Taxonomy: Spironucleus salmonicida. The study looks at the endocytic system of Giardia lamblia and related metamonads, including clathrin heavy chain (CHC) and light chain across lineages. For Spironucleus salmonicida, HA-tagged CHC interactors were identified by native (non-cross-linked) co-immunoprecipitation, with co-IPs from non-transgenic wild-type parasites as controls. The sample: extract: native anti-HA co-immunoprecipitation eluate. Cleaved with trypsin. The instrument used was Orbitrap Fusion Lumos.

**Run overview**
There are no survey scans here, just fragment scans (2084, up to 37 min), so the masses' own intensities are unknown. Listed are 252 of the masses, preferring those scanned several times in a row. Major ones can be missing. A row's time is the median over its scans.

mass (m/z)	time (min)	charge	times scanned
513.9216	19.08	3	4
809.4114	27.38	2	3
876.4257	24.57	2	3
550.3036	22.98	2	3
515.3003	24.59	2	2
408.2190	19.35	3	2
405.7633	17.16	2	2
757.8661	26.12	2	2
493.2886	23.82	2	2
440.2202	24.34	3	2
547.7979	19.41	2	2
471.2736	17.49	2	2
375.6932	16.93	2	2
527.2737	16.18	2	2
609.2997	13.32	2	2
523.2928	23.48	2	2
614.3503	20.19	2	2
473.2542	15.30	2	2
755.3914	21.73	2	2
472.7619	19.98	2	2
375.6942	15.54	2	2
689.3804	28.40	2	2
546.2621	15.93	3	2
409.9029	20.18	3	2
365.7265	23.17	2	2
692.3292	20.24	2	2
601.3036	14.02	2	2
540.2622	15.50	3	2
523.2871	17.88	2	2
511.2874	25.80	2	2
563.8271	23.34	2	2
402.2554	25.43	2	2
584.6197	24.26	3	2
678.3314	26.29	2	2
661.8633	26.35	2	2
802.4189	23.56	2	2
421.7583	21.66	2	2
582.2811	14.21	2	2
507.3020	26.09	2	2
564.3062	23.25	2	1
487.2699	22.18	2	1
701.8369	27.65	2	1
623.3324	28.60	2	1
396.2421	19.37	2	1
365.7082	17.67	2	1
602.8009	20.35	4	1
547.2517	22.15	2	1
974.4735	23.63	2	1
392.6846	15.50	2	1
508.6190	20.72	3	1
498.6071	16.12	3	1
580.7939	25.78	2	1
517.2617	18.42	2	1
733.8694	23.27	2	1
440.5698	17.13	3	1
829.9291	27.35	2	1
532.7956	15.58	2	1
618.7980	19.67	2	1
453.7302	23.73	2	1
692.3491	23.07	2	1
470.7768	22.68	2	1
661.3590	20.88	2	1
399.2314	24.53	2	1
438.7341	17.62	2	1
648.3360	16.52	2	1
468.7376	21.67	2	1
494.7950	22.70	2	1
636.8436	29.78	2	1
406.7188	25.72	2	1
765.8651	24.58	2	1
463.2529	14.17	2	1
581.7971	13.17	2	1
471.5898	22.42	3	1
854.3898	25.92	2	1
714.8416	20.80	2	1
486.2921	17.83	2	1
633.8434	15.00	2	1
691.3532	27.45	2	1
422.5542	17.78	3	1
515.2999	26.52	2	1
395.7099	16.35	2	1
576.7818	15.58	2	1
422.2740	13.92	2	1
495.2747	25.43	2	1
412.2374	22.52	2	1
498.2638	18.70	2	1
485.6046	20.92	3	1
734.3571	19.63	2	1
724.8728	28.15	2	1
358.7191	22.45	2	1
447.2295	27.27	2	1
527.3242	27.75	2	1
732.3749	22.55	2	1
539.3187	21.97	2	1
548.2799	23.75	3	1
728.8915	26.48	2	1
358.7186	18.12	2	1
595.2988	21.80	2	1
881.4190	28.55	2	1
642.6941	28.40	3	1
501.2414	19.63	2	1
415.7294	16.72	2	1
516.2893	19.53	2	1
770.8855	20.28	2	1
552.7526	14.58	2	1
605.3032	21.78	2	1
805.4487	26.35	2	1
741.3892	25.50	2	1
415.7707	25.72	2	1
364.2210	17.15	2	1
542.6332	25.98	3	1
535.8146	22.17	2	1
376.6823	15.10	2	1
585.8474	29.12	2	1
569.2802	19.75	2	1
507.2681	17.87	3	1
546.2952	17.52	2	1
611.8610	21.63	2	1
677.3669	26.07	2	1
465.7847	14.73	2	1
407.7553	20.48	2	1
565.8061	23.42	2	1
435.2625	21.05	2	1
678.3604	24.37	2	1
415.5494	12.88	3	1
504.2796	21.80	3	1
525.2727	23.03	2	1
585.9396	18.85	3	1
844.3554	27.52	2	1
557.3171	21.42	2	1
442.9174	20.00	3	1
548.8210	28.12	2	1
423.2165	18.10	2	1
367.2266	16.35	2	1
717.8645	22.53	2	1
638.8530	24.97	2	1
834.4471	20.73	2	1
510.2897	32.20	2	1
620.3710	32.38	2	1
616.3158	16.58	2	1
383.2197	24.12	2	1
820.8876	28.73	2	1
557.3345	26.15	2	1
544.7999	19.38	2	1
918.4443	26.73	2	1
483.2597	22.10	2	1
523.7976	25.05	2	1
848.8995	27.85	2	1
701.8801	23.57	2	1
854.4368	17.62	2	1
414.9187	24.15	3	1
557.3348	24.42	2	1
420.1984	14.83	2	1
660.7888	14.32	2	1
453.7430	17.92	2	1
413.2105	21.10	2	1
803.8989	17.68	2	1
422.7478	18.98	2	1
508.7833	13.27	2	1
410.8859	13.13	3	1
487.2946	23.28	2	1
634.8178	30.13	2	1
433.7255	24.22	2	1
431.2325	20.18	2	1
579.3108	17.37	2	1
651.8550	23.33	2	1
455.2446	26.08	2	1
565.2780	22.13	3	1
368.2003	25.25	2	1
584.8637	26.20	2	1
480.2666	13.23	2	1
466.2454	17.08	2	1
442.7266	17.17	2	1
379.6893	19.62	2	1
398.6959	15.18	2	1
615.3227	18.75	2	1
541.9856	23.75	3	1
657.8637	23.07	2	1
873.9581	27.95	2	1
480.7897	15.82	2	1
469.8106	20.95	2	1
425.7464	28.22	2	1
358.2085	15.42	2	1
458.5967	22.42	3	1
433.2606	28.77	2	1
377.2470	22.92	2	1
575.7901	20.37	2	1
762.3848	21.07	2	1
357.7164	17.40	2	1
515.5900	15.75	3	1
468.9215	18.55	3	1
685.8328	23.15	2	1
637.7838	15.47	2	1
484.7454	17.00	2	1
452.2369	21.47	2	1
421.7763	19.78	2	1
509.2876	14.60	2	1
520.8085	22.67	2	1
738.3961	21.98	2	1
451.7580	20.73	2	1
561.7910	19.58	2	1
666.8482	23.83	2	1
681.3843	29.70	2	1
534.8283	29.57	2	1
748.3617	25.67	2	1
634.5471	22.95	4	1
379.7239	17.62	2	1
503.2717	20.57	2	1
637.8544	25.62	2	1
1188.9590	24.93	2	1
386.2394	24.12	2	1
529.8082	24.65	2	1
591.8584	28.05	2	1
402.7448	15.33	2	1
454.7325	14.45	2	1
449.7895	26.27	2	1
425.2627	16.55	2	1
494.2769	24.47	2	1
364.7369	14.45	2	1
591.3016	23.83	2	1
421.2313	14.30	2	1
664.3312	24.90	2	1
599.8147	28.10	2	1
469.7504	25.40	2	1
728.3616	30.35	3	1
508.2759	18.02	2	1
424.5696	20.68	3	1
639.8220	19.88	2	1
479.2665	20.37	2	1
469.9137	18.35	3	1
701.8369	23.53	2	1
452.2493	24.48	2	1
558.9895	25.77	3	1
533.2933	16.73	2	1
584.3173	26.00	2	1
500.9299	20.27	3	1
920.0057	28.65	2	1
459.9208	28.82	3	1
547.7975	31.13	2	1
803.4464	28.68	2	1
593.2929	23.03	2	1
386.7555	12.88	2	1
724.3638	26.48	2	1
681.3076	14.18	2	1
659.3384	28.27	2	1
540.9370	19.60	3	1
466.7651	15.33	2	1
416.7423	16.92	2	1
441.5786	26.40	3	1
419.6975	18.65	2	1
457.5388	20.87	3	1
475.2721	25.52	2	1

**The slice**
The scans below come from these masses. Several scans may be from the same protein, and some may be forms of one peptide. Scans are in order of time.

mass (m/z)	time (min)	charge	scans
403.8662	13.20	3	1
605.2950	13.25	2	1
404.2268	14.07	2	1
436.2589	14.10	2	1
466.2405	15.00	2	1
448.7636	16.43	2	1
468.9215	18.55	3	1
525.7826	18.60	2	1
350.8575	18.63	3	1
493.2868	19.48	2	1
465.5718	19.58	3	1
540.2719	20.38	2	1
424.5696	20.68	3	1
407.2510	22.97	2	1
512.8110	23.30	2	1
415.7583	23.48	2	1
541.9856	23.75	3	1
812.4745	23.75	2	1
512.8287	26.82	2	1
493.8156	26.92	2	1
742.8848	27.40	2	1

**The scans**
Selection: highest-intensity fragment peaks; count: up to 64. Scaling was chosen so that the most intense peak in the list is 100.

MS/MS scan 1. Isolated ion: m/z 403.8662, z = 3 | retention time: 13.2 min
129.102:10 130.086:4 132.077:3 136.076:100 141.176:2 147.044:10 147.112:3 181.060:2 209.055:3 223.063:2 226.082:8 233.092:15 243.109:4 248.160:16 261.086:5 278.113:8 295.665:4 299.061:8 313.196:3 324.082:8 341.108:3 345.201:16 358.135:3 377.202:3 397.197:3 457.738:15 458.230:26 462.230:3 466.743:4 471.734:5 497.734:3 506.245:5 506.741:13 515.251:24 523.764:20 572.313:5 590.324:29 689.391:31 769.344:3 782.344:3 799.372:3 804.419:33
Annotation:
m/z 147.112: y1 +K
m/z 248.160: y2 +T
m/z 377.202: y3 +E
m/z 590.324: y5 +GR
m/z 295.665: y5++
m/z 689.391: y6 +V
m/z 345.201: y6++
m/z 804.419: y7 +D
m/z 466.743: y8++ +Q
m/z 523.764: y9++ +N
m/z 278.113: b2 +YN
m/z 129.102: y1-H2O
m/z 130.086: y1-NH3
m/z 572.313: y5-H2O
m/z 457.738: y8-H2O++
m/z 458.230: y8-NH3++
m/z 515.251: y9-NH3++
m/z 261.086: b2-NH3
m/z 243.109: int(NQ)
m/z 313.196: int(VGR)
m/z 358.135: int(NQD)
m/z 136.076: immonium Y
Peptide: YNQDVGRETK
P(correct): 0.99
From: Uncharacterized protein (SS50377_25833, A0A9P8LP12)

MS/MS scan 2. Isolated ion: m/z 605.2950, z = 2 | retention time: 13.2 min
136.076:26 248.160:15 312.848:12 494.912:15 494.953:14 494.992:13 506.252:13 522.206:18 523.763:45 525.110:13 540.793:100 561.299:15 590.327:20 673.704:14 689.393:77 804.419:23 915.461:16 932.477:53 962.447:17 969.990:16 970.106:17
Same neutral mass as scan 1, in a different charge state and at about the same time. Shared peaks include scan 1's y2, y5, y6, y7 and y9++.
Annotation:
m/z 248.160: y2 +TK
m/z 590.327: y5 +GRE
m/z 689.393: y6 +V
m/z 804.419: y7 +D
m/z 932.477: y8 +Q
m/z 523.763: y9++ +N
m/z 915.461: y8-NH3
m/z 136.076: immonium Y
Peptide: YNQDVGRETK
P(correct): 0.99
From: Uncharacterized protein (SS50377_25833, A0A9P8LP12)

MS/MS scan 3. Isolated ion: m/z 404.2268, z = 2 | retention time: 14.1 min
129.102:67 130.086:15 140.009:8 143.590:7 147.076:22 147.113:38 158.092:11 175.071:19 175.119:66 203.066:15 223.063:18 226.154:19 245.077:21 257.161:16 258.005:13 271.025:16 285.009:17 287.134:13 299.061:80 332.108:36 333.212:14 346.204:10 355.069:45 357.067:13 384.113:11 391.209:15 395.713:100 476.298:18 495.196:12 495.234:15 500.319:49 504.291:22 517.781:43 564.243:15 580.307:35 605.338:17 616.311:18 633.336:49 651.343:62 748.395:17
Annotation: no ion series assigned
Peptide: none found

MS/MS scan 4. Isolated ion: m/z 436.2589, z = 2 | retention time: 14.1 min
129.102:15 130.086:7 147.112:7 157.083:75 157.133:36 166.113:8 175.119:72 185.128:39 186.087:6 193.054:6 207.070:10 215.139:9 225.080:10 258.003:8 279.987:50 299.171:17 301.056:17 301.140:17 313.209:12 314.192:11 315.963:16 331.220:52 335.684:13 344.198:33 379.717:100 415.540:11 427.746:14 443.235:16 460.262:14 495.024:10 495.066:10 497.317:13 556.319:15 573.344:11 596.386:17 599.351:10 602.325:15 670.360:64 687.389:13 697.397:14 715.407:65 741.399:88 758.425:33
Annotation:
m/z 175.119: y1 +R
m/z 331.220: y2 +R
m/z 460.262: y3 +E
m/z 573.344: y4 +I
m/z 687.389: y5 +N
m/z 344.198: y5++
m/z 758.425: y6 +A
m/z 379.717: y6++
m/z 185.128: b2 +IA
m/z 299.171: b3 +N
m/z 697.397: b6 +IER
m/z 313.209: y2-H2O
m/z 314.192: y2-NH3
m/z 443.235: y3-NH3
m/z 556.319: y4-NH3
m/z 670.360: y5-NH3
m/z 335.684: y5-NH3++
m/z 741.399: y6-NH3
m/z 157.133: a2
m/z 427.746: precursor-NH3++
m/z 186.087: int(AN)
Peptide: IANIERR
P(correct): 0.99
From: Uncharacterized protein (SS50377_25833, A0A9P8LP12)

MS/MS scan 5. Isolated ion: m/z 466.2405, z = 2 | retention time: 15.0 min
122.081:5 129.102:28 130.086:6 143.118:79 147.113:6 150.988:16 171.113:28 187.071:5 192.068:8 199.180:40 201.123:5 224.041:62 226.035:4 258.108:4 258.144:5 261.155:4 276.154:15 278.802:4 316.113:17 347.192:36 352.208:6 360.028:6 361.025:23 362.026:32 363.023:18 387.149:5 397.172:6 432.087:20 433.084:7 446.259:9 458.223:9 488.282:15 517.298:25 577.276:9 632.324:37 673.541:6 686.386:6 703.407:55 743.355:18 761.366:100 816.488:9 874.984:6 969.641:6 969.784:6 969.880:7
Annotation:
m/z 147.113: y1 +K
m/z 276.154: y2 +E
m/z 347.192: y3 +A
m/z 446.259: y4 +V
m/z 517.298: y5 +A
m/z 632.324: y6 +D
m/z 761.366: y7 +E
m/z 171.113: b2 +AV
m/z 129.102: y1-H2O
m/z 130.086: y1-NH3
m/z 258.144: y2-H2O
m/z 743.355: y7-H2O
m/z 397.172: b4-H2O
m/z 143.118: a2
m/z 187.071: int(DA)
m/z 316.113: int(EDA)
Peptide: AVEDAVAEK
P(correct): 0.99
From: Uncharacterized protein (SS50377_25833, A0A9P8LP12)

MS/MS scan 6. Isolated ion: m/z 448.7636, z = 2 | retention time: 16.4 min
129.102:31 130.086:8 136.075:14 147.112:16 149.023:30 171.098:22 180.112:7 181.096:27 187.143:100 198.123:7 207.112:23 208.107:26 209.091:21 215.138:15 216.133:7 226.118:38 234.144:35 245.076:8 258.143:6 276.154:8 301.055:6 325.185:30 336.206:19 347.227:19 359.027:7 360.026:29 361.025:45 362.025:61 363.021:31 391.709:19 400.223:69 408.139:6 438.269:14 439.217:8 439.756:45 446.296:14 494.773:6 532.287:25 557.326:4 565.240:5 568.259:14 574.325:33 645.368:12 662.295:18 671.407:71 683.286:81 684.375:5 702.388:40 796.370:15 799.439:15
Annotation:
m/z 147.112: y1 +K
m/z 234.144: y2 +S
m/z 347.227: y3 +I
m/z 446.296: y4 +V
m/z 671.407: y6 +PQ
m/z 336.206: y6++
m/z 226.118: b2 +QP
m/z 129.102: y1-H2O
m/z 130.086: y1-NH3
m/z 216.133: y2-H2O
m/z 215.138: y4-NH3++
m/z 557.326: y5-NH3
m/z 208.107: b2-H2O
m/z 209.091: b2-NH3
m/z 532.287: b5-H2O
m/z 645.368: b6-H2O
m/z 198.123: a2
m/z 439.756: precursor-H2O++
m/z 438.269: int(PQVI)
Peptide: QPPQVISK
P(correct): 0.99
From: FeFe-hydrogenase 1 (SS50377_12678, K7R8M5)
Likely co-fragmented peptide: VPQASQLR, charge 2, m/z 449.76; its peaks: b3 325.185, y5 574.325, y6 702.388, y7 799.439

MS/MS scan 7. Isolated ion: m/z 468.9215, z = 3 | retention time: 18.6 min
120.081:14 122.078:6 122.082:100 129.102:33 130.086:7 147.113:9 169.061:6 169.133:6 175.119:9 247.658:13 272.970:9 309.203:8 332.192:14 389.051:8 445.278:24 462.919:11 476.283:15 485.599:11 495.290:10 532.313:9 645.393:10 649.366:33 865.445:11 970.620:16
Annotation:
m/z 147.113: y1 +K
m/z 332.192: y3 +GQ
m/z 445.278: y4 +I
m/z 649.366: y6 +GF
m/z 865.445: y8 +SE
m/z 129.102: y1-H2O
m/z 130.086: y1-NH3
m/z 462.919: precursor-H2O+++
m/z 120.081: immonium F
Peptide: QSKPVSEGFIGQK
P(correct): 0.90
From: Uncharacterized protein (SS50377_25833, A0A9P8LP12)

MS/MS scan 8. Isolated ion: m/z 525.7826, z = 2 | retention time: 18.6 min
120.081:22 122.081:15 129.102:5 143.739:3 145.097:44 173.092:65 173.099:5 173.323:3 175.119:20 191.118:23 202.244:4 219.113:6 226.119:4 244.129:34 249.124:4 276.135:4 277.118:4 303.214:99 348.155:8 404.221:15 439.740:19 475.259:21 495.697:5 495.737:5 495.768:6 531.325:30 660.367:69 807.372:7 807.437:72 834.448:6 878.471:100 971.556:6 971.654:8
Annotation:
m/z 175.119: y1 +R
m/z 303.214: y2 +K
m/z 531.325: y4 +ID
m/z 660.367: y5 +E
m/z 807.437: y6 +F
m/z 404.221: y6++
m/z 878.471: y7 +A
m/z 439.740: y7++
m/z 475.259: y8++ +A
m/z 173.092: b2 +TA
m/z 244.129: b3 +A
m/z 226.119: b3-H2O
m/z 145.097: a2
m/z 191.118: int(AF-CO)
m/z 219.113: int(AF)
m/z 249.124: int(FE-CO)
m/z 277.118: int(FE)
m/z 348.155: int(AFE)
m/z 120.081: immonium F
Peptide: TAAFEIDKR
P(correct): 0.99
From: Uncharacterized protein (SS50377_25833, A0A9P8LP12)

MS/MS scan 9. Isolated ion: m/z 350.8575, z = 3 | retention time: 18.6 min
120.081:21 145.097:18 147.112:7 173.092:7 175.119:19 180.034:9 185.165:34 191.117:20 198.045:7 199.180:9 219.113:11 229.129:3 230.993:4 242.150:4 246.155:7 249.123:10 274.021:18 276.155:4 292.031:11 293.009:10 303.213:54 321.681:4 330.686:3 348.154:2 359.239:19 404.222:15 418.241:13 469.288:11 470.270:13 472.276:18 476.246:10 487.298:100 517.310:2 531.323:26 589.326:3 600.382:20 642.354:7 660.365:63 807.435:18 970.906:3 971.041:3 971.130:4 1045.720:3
Same neutral mass as scan 8, in a different charge state and at about the same time. Shared peaks include that scan's b2, y1, y2, y4, y5, y6 and y6++.
Annotation:
m/z 175.119: y1 +R
m/z 303.213: y2 +K
m/z 418.241: y3 +D
m/z 531.323: y4 +I
m/z 660.365: y5 +E
m/z 330.686: y5++
m/z 807.435: y6 +F
m/z 404.222: y6++
m/z 173.092: b2 +TA
m/z 642.354: y5-H2O
m/z 321.681: y5-H2O++
m/z 145.097: a2
m/z 191.117: int(AF-CO)
m/z 219.113: int(AF)
m/z 348.154: int(AFE)
m/z 120.081: immonium F
Peptide: TAAFEIDKR
P(correct): 0.99
From: Uncharacterized protein (SS50377_25833, A0A9P8LP12)

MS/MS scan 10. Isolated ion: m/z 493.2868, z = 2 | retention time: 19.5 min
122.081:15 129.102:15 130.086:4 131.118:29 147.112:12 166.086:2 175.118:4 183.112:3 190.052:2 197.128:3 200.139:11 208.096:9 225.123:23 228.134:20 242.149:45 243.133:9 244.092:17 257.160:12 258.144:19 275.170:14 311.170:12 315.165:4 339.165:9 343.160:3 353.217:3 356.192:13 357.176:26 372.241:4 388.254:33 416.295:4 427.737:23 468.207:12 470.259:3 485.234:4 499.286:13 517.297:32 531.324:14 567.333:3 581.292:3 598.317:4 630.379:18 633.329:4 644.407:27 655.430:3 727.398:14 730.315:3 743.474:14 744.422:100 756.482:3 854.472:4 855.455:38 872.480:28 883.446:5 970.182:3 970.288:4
Annotation:
m/z 147.112: y1 +K
m/z 275.170: y2 +Q
m/z 388.254: y3 +L
m/z 517.297: y4 +E
m/z 630.379: y5 +I
m/z 744.422: y6 +N
m/z 872.480: y7 +Q
m/z 242.149: b2 +IQ
m/z 356.192: b3 +N
m/z 598.317: b5 +IE
m/z 129.102: y1-H2O
m/z 130.086: y1-NH3
m/z 257.160: y2-H2O
m/z 258.144: y2-NH3
m/z 499.286: y4-H2O
m/z 727.398: y6-NH3
m/z 854.472: y7-H2O
m/z 855.455: y7-NH3
m/z 427.737: y7-H2O++
m/z 225.123: b2-NH3
m/z 339.165: b3-NH3
m/z 581.292: b5-NH3
m/z 200.139: int(NI-CO)
m/z 228.134: int(NI)
m/z 243.133: int(IE)
m/z 357.176: int(NIE)
m/z 470.259: int(NIEL)
m/z 485.234: int(QNIE)
Peptide: IQNIELQK
P(correct): 0.99
From: Uncharacterized protein (SS50377_25833, A0A9P8LP12)

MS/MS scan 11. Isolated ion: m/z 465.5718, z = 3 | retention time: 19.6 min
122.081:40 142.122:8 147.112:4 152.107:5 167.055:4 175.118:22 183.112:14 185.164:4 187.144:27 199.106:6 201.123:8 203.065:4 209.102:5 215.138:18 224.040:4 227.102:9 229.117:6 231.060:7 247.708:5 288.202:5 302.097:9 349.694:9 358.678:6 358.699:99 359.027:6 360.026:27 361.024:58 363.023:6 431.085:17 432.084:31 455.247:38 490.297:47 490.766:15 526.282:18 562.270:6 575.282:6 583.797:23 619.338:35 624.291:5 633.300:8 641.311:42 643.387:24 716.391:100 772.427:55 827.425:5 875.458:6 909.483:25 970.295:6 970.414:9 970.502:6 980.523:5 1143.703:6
Annotation:
m/z 175.118: y1 +R
m/z 288.202: y2 +L
m/z 643.387: y5 +NQL
m/z 772.427: y6 +E
m/z 909.483: y7 +H
m/z 455.247: y7++
m/z 980.523: y8 +A
m/z 490.766: y8++
m/z 526.282: y9++ +A
m/z 583.797: y10++ +D
m/z 641.311: y11++ +D
m/z 229.117: b2 +LD
m/z 575.282: y10-NH3++
m/z 201.123: a2
m/z 302.097: int(DDA)
Peptide: LDDAAHENQLLR
P(correct): 0.99
From: Uncharacterized protein (SS50377_25833, A0A9P8LP12)

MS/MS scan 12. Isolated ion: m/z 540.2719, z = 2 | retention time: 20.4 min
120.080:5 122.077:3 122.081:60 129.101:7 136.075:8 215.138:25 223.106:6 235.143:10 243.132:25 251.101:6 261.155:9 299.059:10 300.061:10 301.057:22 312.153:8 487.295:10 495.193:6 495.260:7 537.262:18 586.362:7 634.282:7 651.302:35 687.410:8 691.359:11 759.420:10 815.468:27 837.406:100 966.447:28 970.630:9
Annotation:
m/z 261.155: y3 +GGK
m/z 537.262: y5 +FE
m/z 651.302: y6 +N
m/z 837.406: y8 +SV
m/z 966.447: y9 +E
m/z 243.132: b2 +IE
m/z 129.101: y1-H2O
m/z 634.282: y6-NH3
m/z 312.153: b3-H2O
m/z 215.138: a2
m/z 120.080: immonium F
Peptide: IESVNFEGGK
P(correct): 0.99
From: protein-synthesizing GTPase (SS50377_18330, V6LCP3)

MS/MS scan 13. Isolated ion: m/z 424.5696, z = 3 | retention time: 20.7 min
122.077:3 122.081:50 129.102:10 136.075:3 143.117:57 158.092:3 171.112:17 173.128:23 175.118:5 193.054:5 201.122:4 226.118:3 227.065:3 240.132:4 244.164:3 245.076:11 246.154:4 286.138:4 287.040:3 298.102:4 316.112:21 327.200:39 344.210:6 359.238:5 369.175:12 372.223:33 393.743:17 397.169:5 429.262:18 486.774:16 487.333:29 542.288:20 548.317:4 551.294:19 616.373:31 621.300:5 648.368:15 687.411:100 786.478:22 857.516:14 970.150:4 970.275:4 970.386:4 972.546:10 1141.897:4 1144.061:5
Relative to scan 5, this peptide measures about 340.22 Da heavier. The peaks in common include that scan's b2. Moved by the same mass: that scan's y1 to 487.333 (y4 here), y2 to 616.373 (y5 here), y3 to 687.411 (y6 here), y4 to 786.478 (y7 here), y5 to 857.516 (y8 here).
Annotation:
m/z 175.118: y1 +R
m/z 246.154: y2 +A
m/z 359.238: y3 +L
m/z 487.333: y4 +K
m/z 616.373: y5 +E
m/z 687.411: y6 +A
m/z 344.210: y6++
m/z 786.478: y7 +V
m/z 393.743: y7++
m/z 857.516: y8 +A
m/z 429.262: y8++
m/z 972.546: y9 +D
m/z 486.774: y9++
m/z 551.294: y10++ +E
m/z 171.112: b2 +AV
m/z 158.092: y1-NH3
m/z 542.288: y10-H2O++
m/z 397.169: b4-H2O
m/z 143.117: a2
m/z 227.065: int(ED-H2O)
m/z 245.076: int(ED)
m/z 286.138: int(DAV)
m/z 298.102: int(EDA-H2O)
m/z 316.112: int(EDA)
Peptide: AVEDAVAEKLAR
P(correct): 0.99
From: Uncharacterized protein (SS50377_25833, A0A9P8LP12)

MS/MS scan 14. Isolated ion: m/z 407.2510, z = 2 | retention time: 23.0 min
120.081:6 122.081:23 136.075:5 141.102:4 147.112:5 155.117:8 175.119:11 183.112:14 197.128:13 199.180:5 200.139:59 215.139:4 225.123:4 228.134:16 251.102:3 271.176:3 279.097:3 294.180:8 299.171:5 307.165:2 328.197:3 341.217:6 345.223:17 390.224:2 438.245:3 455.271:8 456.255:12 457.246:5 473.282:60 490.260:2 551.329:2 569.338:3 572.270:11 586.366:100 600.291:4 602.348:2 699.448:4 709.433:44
Annotation:
m/z 175.119: y1 +R
m/z 345.223: y3 +GI
m/z 473.282: y4 +Q
m/z 586.366: y5 +I
m/z 699.448: y6 +L
m/z 228.134: b2 +NL
m/z 341.217: b3 +I
m/z 271.176: y2-NH3
m/z 328.197: y3-NH3
m/z 455.271: y4-H2O
m/z 456.255: y4-NH3
m/z 569.338: y5-NH3
m/z 200.139: a2
m/z 299.171: int(IQG)
Peptide: NLIQGIR
P(correct): 0.99
From: Uncharacterized protein (SS50377_25833, A0A9P8LP12)

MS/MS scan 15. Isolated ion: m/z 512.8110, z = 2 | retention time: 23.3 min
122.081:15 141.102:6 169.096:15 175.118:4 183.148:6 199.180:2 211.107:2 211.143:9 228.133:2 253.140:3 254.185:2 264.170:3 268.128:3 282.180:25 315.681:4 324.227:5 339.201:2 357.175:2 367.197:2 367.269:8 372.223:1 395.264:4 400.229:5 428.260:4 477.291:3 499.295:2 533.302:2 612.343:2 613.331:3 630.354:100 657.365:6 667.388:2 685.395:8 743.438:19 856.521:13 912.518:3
Annotation:
m/z 175.118: y1 +R
m/z 533.302: y5
m/z 630.354: y6 +P
m/z 315.681: y6++
m/z 743.438: y7 +I
m/z 372.223: y7++
m/z 856.521: y8 +I
m/z 477.291: y9++ +P
m/z 169.096: b2 +AP
m/z 282.180: b3 +I
m/z 395.264: b4 +I
m/z 612.343: y6-H2O
m/z 613.331: y6-NH3
m/z 264.170: b3-H2O
m/z 141.102: a2
m/z 254.185: a3
m/z 367.269: a4
m/z 183.148: int(PI-CO)
m/z 211.143: int(PI)
m/z 324.227: int(PII)
m/z 357.175: int(PTSA)
Peptide: APIIPTSAVR
P(correct): 0.99
From: protein-synthesizing GTPase (SS50377_18330, V6LCP3)

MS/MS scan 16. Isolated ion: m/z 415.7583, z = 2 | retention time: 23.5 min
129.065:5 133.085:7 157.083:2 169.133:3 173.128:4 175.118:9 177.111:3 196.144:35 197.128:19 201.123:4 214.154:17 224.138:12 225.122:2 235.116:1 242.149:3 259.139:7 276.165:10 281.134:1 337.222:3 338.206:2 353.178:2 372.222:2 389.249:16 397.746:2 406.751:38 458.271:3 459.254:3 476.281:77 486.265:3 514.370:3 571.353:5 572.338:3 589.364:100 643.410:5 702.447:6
Annotation:
m/z 175.118: y1 +R
m/z 276.165: y2 +T
m/z 389.249: y3 +L
m/z 476.281: y4 +S
m/z 589.364: y5 +L
m/z 702.447: y6 +I
m/z 242.149: b2 +QI
m/z 259.139: y2-NH3
m/z 372.222: y3-NH3
m/z 458.271: y4-H2O
m/z 459.254: y4-NH3
m/z 571.353: y5-H2O
m/z 572.338: y5-NH3
m/z 224.138: b2-H2O
m/z 225.122: b2-NH3
m/z 337.222: b3-H2O
m/z 338.206: b3-NH3
m/z 214.154: a2
m/z 406.751: precursor-H2O++
m/z 173.128: int(LS-CO)
m/z 201.123: int(LS)
Peptide: QILSLTR
P(correct): 0.99
From: protein-synthesizing GTPase (SS50377_18330, V6LCP3)

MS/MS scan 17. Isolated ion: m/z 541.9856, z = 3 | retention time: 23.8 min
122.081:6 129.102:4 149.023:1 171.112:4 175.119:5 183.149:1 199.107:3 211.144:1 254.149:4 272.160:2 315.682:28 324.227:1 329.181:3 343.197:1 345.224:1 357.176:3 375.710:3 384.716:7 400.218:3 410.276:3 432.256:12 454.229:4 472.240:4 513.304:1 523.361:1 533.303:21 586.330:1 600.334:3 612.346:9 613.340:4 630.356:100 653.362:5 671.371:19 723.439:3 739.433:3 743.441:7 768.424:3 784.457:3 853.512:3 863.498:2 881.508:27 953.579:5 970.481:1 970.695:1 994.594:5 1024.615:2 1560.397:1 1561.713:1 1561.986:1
Against scan 15, this peptide measures about 599.33 Da heavier. Shared peaks include that scan's y1, y5, y6, y6++ and y7. Moved by the same mass: that scan's b2 to 768.424 (b8 here), b3 to 881.508 (b9 here), b4 to 994.594 (b10 here).
Annotation:
m/z 175.119: y1 +R
m/z 345.224: y3 +AV
m/z 432.256: y4 +S
m/z 533.303: y5 +T
m/z 630.356: y6 +P
m/z 315.682: y6++
m/z 743.441: y7 +I
m/z 953.579: y9 +PI
m/z 1024.615: y10 +A
m/z 272.160: b3 +GTI
m/z 343.197: b4 +A
m/z 472.240: b5 +E
m/z 600.334: b6 +K
m/z 671.371: b7 +A
m/z 768.424: b8 +P
m/z 384.716: b8++
m/z 881.508: b9 +I
m/z 994.594: b10 +I
m/z 612.346: y6-H2O
m/z 254.149: b3-H2O
m/z 454.229: b5-H2O
m/z 653.362: b7-H2O
m/z 375.710: b8-H2O++
m/z 863.498: b9-H2O
m/z 853.512: a9
m/z 171.112: int(AV)
m/z 183.149: int(PI-CO)
m/z 199.107: int(PT)
m/z 211.144: int(PI)
m/z 324.227: int(PII)
m/z 329.181: int(AEK)
m/z 357.176: int(PTSA)
m/z 400.218: int(AEKA)
m/z 410.276: int(KAPI)
Peptide: GTIAEKAPIIPTSAVR
P(correct): 0.98
From: protein-synthesizing GTPase (SS50377_18330, V6LCP3)

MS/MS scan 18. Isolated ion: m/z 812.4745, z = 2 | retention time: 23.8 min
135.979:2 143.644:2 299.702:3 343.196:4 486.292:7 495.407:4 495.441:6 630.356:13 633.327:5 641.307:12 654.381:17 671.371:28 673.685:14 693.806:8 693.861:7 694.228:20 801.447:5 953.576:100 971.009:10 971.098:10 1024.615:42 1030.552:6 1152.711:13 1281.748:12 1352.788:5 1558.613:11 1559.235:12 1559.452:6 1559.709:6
Same neutral mass as scan 17, at another charge and at about the same time. Recurring here: scan 17's b4, b7, y6, y9 and y10.
Annotation:
m/z 630.356: y6
m/z 953.576: y9 +PII
m/z 1024.615: y10 +A
m/z 1152.711: y11 +K
m/z 1281.748: y12 +E
m/z 1352.788: y13 +A
m/z 343.196: b4
m/z 671.371: b7 +EKA
Peptide: GTIAEKAPIIPTSAVR
P(correct): 0.90
From: protein-synthesizing GTPase (SS50377_18330, V6LCP3)

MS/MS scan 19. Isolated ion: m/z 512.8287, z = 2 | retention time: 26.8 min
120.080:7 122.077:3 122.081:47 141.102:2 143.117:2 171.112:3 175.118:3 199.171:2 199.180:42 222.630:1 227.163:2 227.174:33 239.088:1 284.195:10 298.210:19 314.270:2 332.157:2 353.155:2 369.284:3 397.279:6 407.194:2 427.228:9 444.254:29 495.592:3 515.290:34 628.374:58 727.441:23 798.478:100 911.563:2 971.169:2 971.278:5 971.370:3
Annotation:
m/z 175.118: y1 +R
m/z 444.254: y4 +PAT
m/z 515.290: y5 +A
m/z 628.374: y6 +L
m/z 727.441: y7 +V
m/z 798.478: y8 +A
m/z 911.563: y9 +I
m/z 227.174: b2 +LI
m/z 298.210: b3 +A
m/z 397.279: b4 +V
m/z 427.228: y4-NH3
m/z 199.180: a2
m/z 369.284: a4
m/z 143.117: int(AV-CO)
m/z 171.112: int(AV)
m/z 284.195: int(IAV)
Peptide: LIAVLAPATR
P(correct): 0.99
From: FeFe-hydrogenase 1 (SS50377_12678, K7R8M5)

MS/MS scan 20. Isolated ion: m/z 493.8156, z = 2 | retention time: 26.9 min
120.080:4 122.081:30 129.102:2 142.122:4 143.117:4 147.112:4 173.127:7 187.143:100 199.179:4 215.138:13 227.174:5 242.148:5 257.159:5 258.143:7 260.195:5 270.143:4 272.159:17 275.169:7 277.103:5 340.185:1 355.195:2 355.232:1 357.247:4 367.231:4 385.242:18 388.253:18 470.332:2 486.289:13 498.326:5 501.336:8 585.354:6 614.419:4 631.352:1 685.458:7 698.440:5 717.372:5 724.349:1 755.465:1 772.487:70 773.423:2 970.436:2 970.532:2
Annotation:
m/z 147.112: y1 +K
m/z 275.169: y2 +Q
m/z 388.253: y3 +L
m/z 501.336: y4 +I
m/z 614.419: y5 +L
m/z 685.458: y6 +A
m/z 772.487: y7 +S
m/z 215.138: b2 +TI
m/z 486.289: b5 +SAL
m/z 129.102: y1-H2O
m/z 257.159: y2-H2O
m/z 258.143: y2-NH3
m/z 755.465: y7-NH3
m/z 355.195: b4-H2O
m/z 187.143: a2
m/z 199.179: int(LI-CO)
m/z 227.174: int(LI)
m/z 242.148: int(LQ)
m/z 272.159: int(ISA)
m/z 355.232: int(ILQ)
m/z 385.242: int(ISAL)
Peptide: TISALILQK
P(correct): 0.99
From: Uncharacterized protein (SS50377_25833, A0A9P8LP12)

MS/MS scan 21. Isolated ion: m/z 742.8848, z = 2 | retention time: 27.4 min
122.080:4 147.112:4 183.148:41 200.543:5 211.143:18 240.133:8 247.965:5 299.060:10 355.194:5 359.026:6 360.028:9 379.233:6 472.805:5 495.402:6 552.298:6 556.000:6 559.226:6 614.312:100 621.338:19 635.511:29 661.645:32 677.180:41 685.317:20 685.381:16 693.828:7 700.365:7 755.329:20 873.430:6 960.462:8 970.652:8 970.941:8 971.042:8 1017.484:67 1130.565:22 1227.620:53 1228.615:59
Annotation:
m/z 147.112: y1 +K
m/z 552.298: y4 +YLE
m/z 873.430: y7 +SSF
m/z 960.462: y8 +S
m/z 1017.484: y9 +G
m/z 1130.565: y10 +L
m/z 1227.620: y11 +P
m/z 614.312: y11++
m/z 355.194: b4
m/z 240.133: b3-H2O
m/z 183.148: int(PL-CO)
m/z 211.143: int(PL)
m/z 1228.615: y11 M+1
Peptide: ASVPLGSSSFYLEK
P(correct): 0.99
From: Uncharacterized protein (SS50377_25833, A0A9P8LP12)

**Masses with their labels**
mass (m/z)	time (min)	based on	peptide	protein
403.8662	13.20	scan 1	YNQDVGRETK	Uncharacterized protein (A0A9P8LP12)
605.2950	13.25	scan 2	YNQDVGRETK	Uncharacterized protein (A0A9P8LP12)
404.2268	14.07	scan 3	unlabelled	-
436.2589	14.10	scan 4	IANIERR	Uncharacterized protein (A0A9P8LP12)
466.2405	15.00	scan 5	AVEDAVAEK	Uncharacterized protein (A0A9P8LP12)
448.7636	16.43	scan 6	QPPQVISK	FeFe-hydrogenase 1 (K7R8M5)
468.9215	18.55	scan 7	QSKPVSEGFIGQK	Uncharacterized protein (A0A9P8LP12)
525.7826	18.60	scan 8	TAAFEIDKR	Uncharacterized protein (A0A9P8LP12)
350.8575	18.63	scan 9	TAAFEIDKR	Uncharacterized protein (A0A9P8LP12)
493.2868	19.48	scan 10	IQNIELQK	Uncharacterized protein (A0A9P8LP12)
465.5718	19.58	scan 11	LDDAAHENQLLR	Uncharacterized protein (A0A9P8LP12)
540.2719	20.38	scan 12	IESVNFEGGK	protein-synthesizing GTPase (V6LCP3)
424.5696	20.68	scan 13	AVEDAVAEKLAR	Uncharacterized protein (A0A9P8LP12)
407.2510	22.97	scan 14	NLIQGIR	Uncharacterized protein (A0A9P8LP12)
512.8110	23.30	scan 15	APIIPTSAVR	protein-synthesizing GTPase (V6LCP3)
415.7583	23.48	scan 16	QILSLTR	protein-synthesizing GTPase (V6LCP3)
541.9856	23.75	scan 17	GTIAEKAPIIPTSAVR	protein-synthesizing GTPase (V6LCP3)
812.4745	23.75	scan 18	GTIAEKAPIIPTSAVR	protein-synthesizing GTPase (V6LCP3)
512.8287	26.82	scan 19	LIAVLAPATR	FeFe-hydrogenase 1 (K7R8M5)
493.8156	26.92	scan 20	TISALILQK	Uncharacterized protein (A0A9P8LP12)
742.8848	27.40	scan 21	ASVPLGSSSFYLEK	Uncharacterized protein (A0A9P8LP12)

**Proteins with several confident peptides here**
- Scans 1, 2, 4, 5, 7, 8, 9, 10, 11, 13, 14, 20 and 21: 11 peptides of Uncharacterized protein (SS50377_25833, A0A9P8LP12). These scans cover residues 18-24, 65-76, 139-147, 149-170, 174-181, 189-201, 287-295, 309-322 and 334-340 of its 372 residues.
- Scans 6 and 19: 2 peptides of FeFe-hydrogenase 1 (SS50377_12678, K7R8M5). These scans cover residues 51-58 and 112-121 of its 468 residues.
- Scans 12, 15, 16, 17 and 18: 4 peptides of protein-synthesizing GTPase (SS50377_18330, V6LCP3). These scans cover residues 107-113, 200-215 and 399-408 of its 469 residues.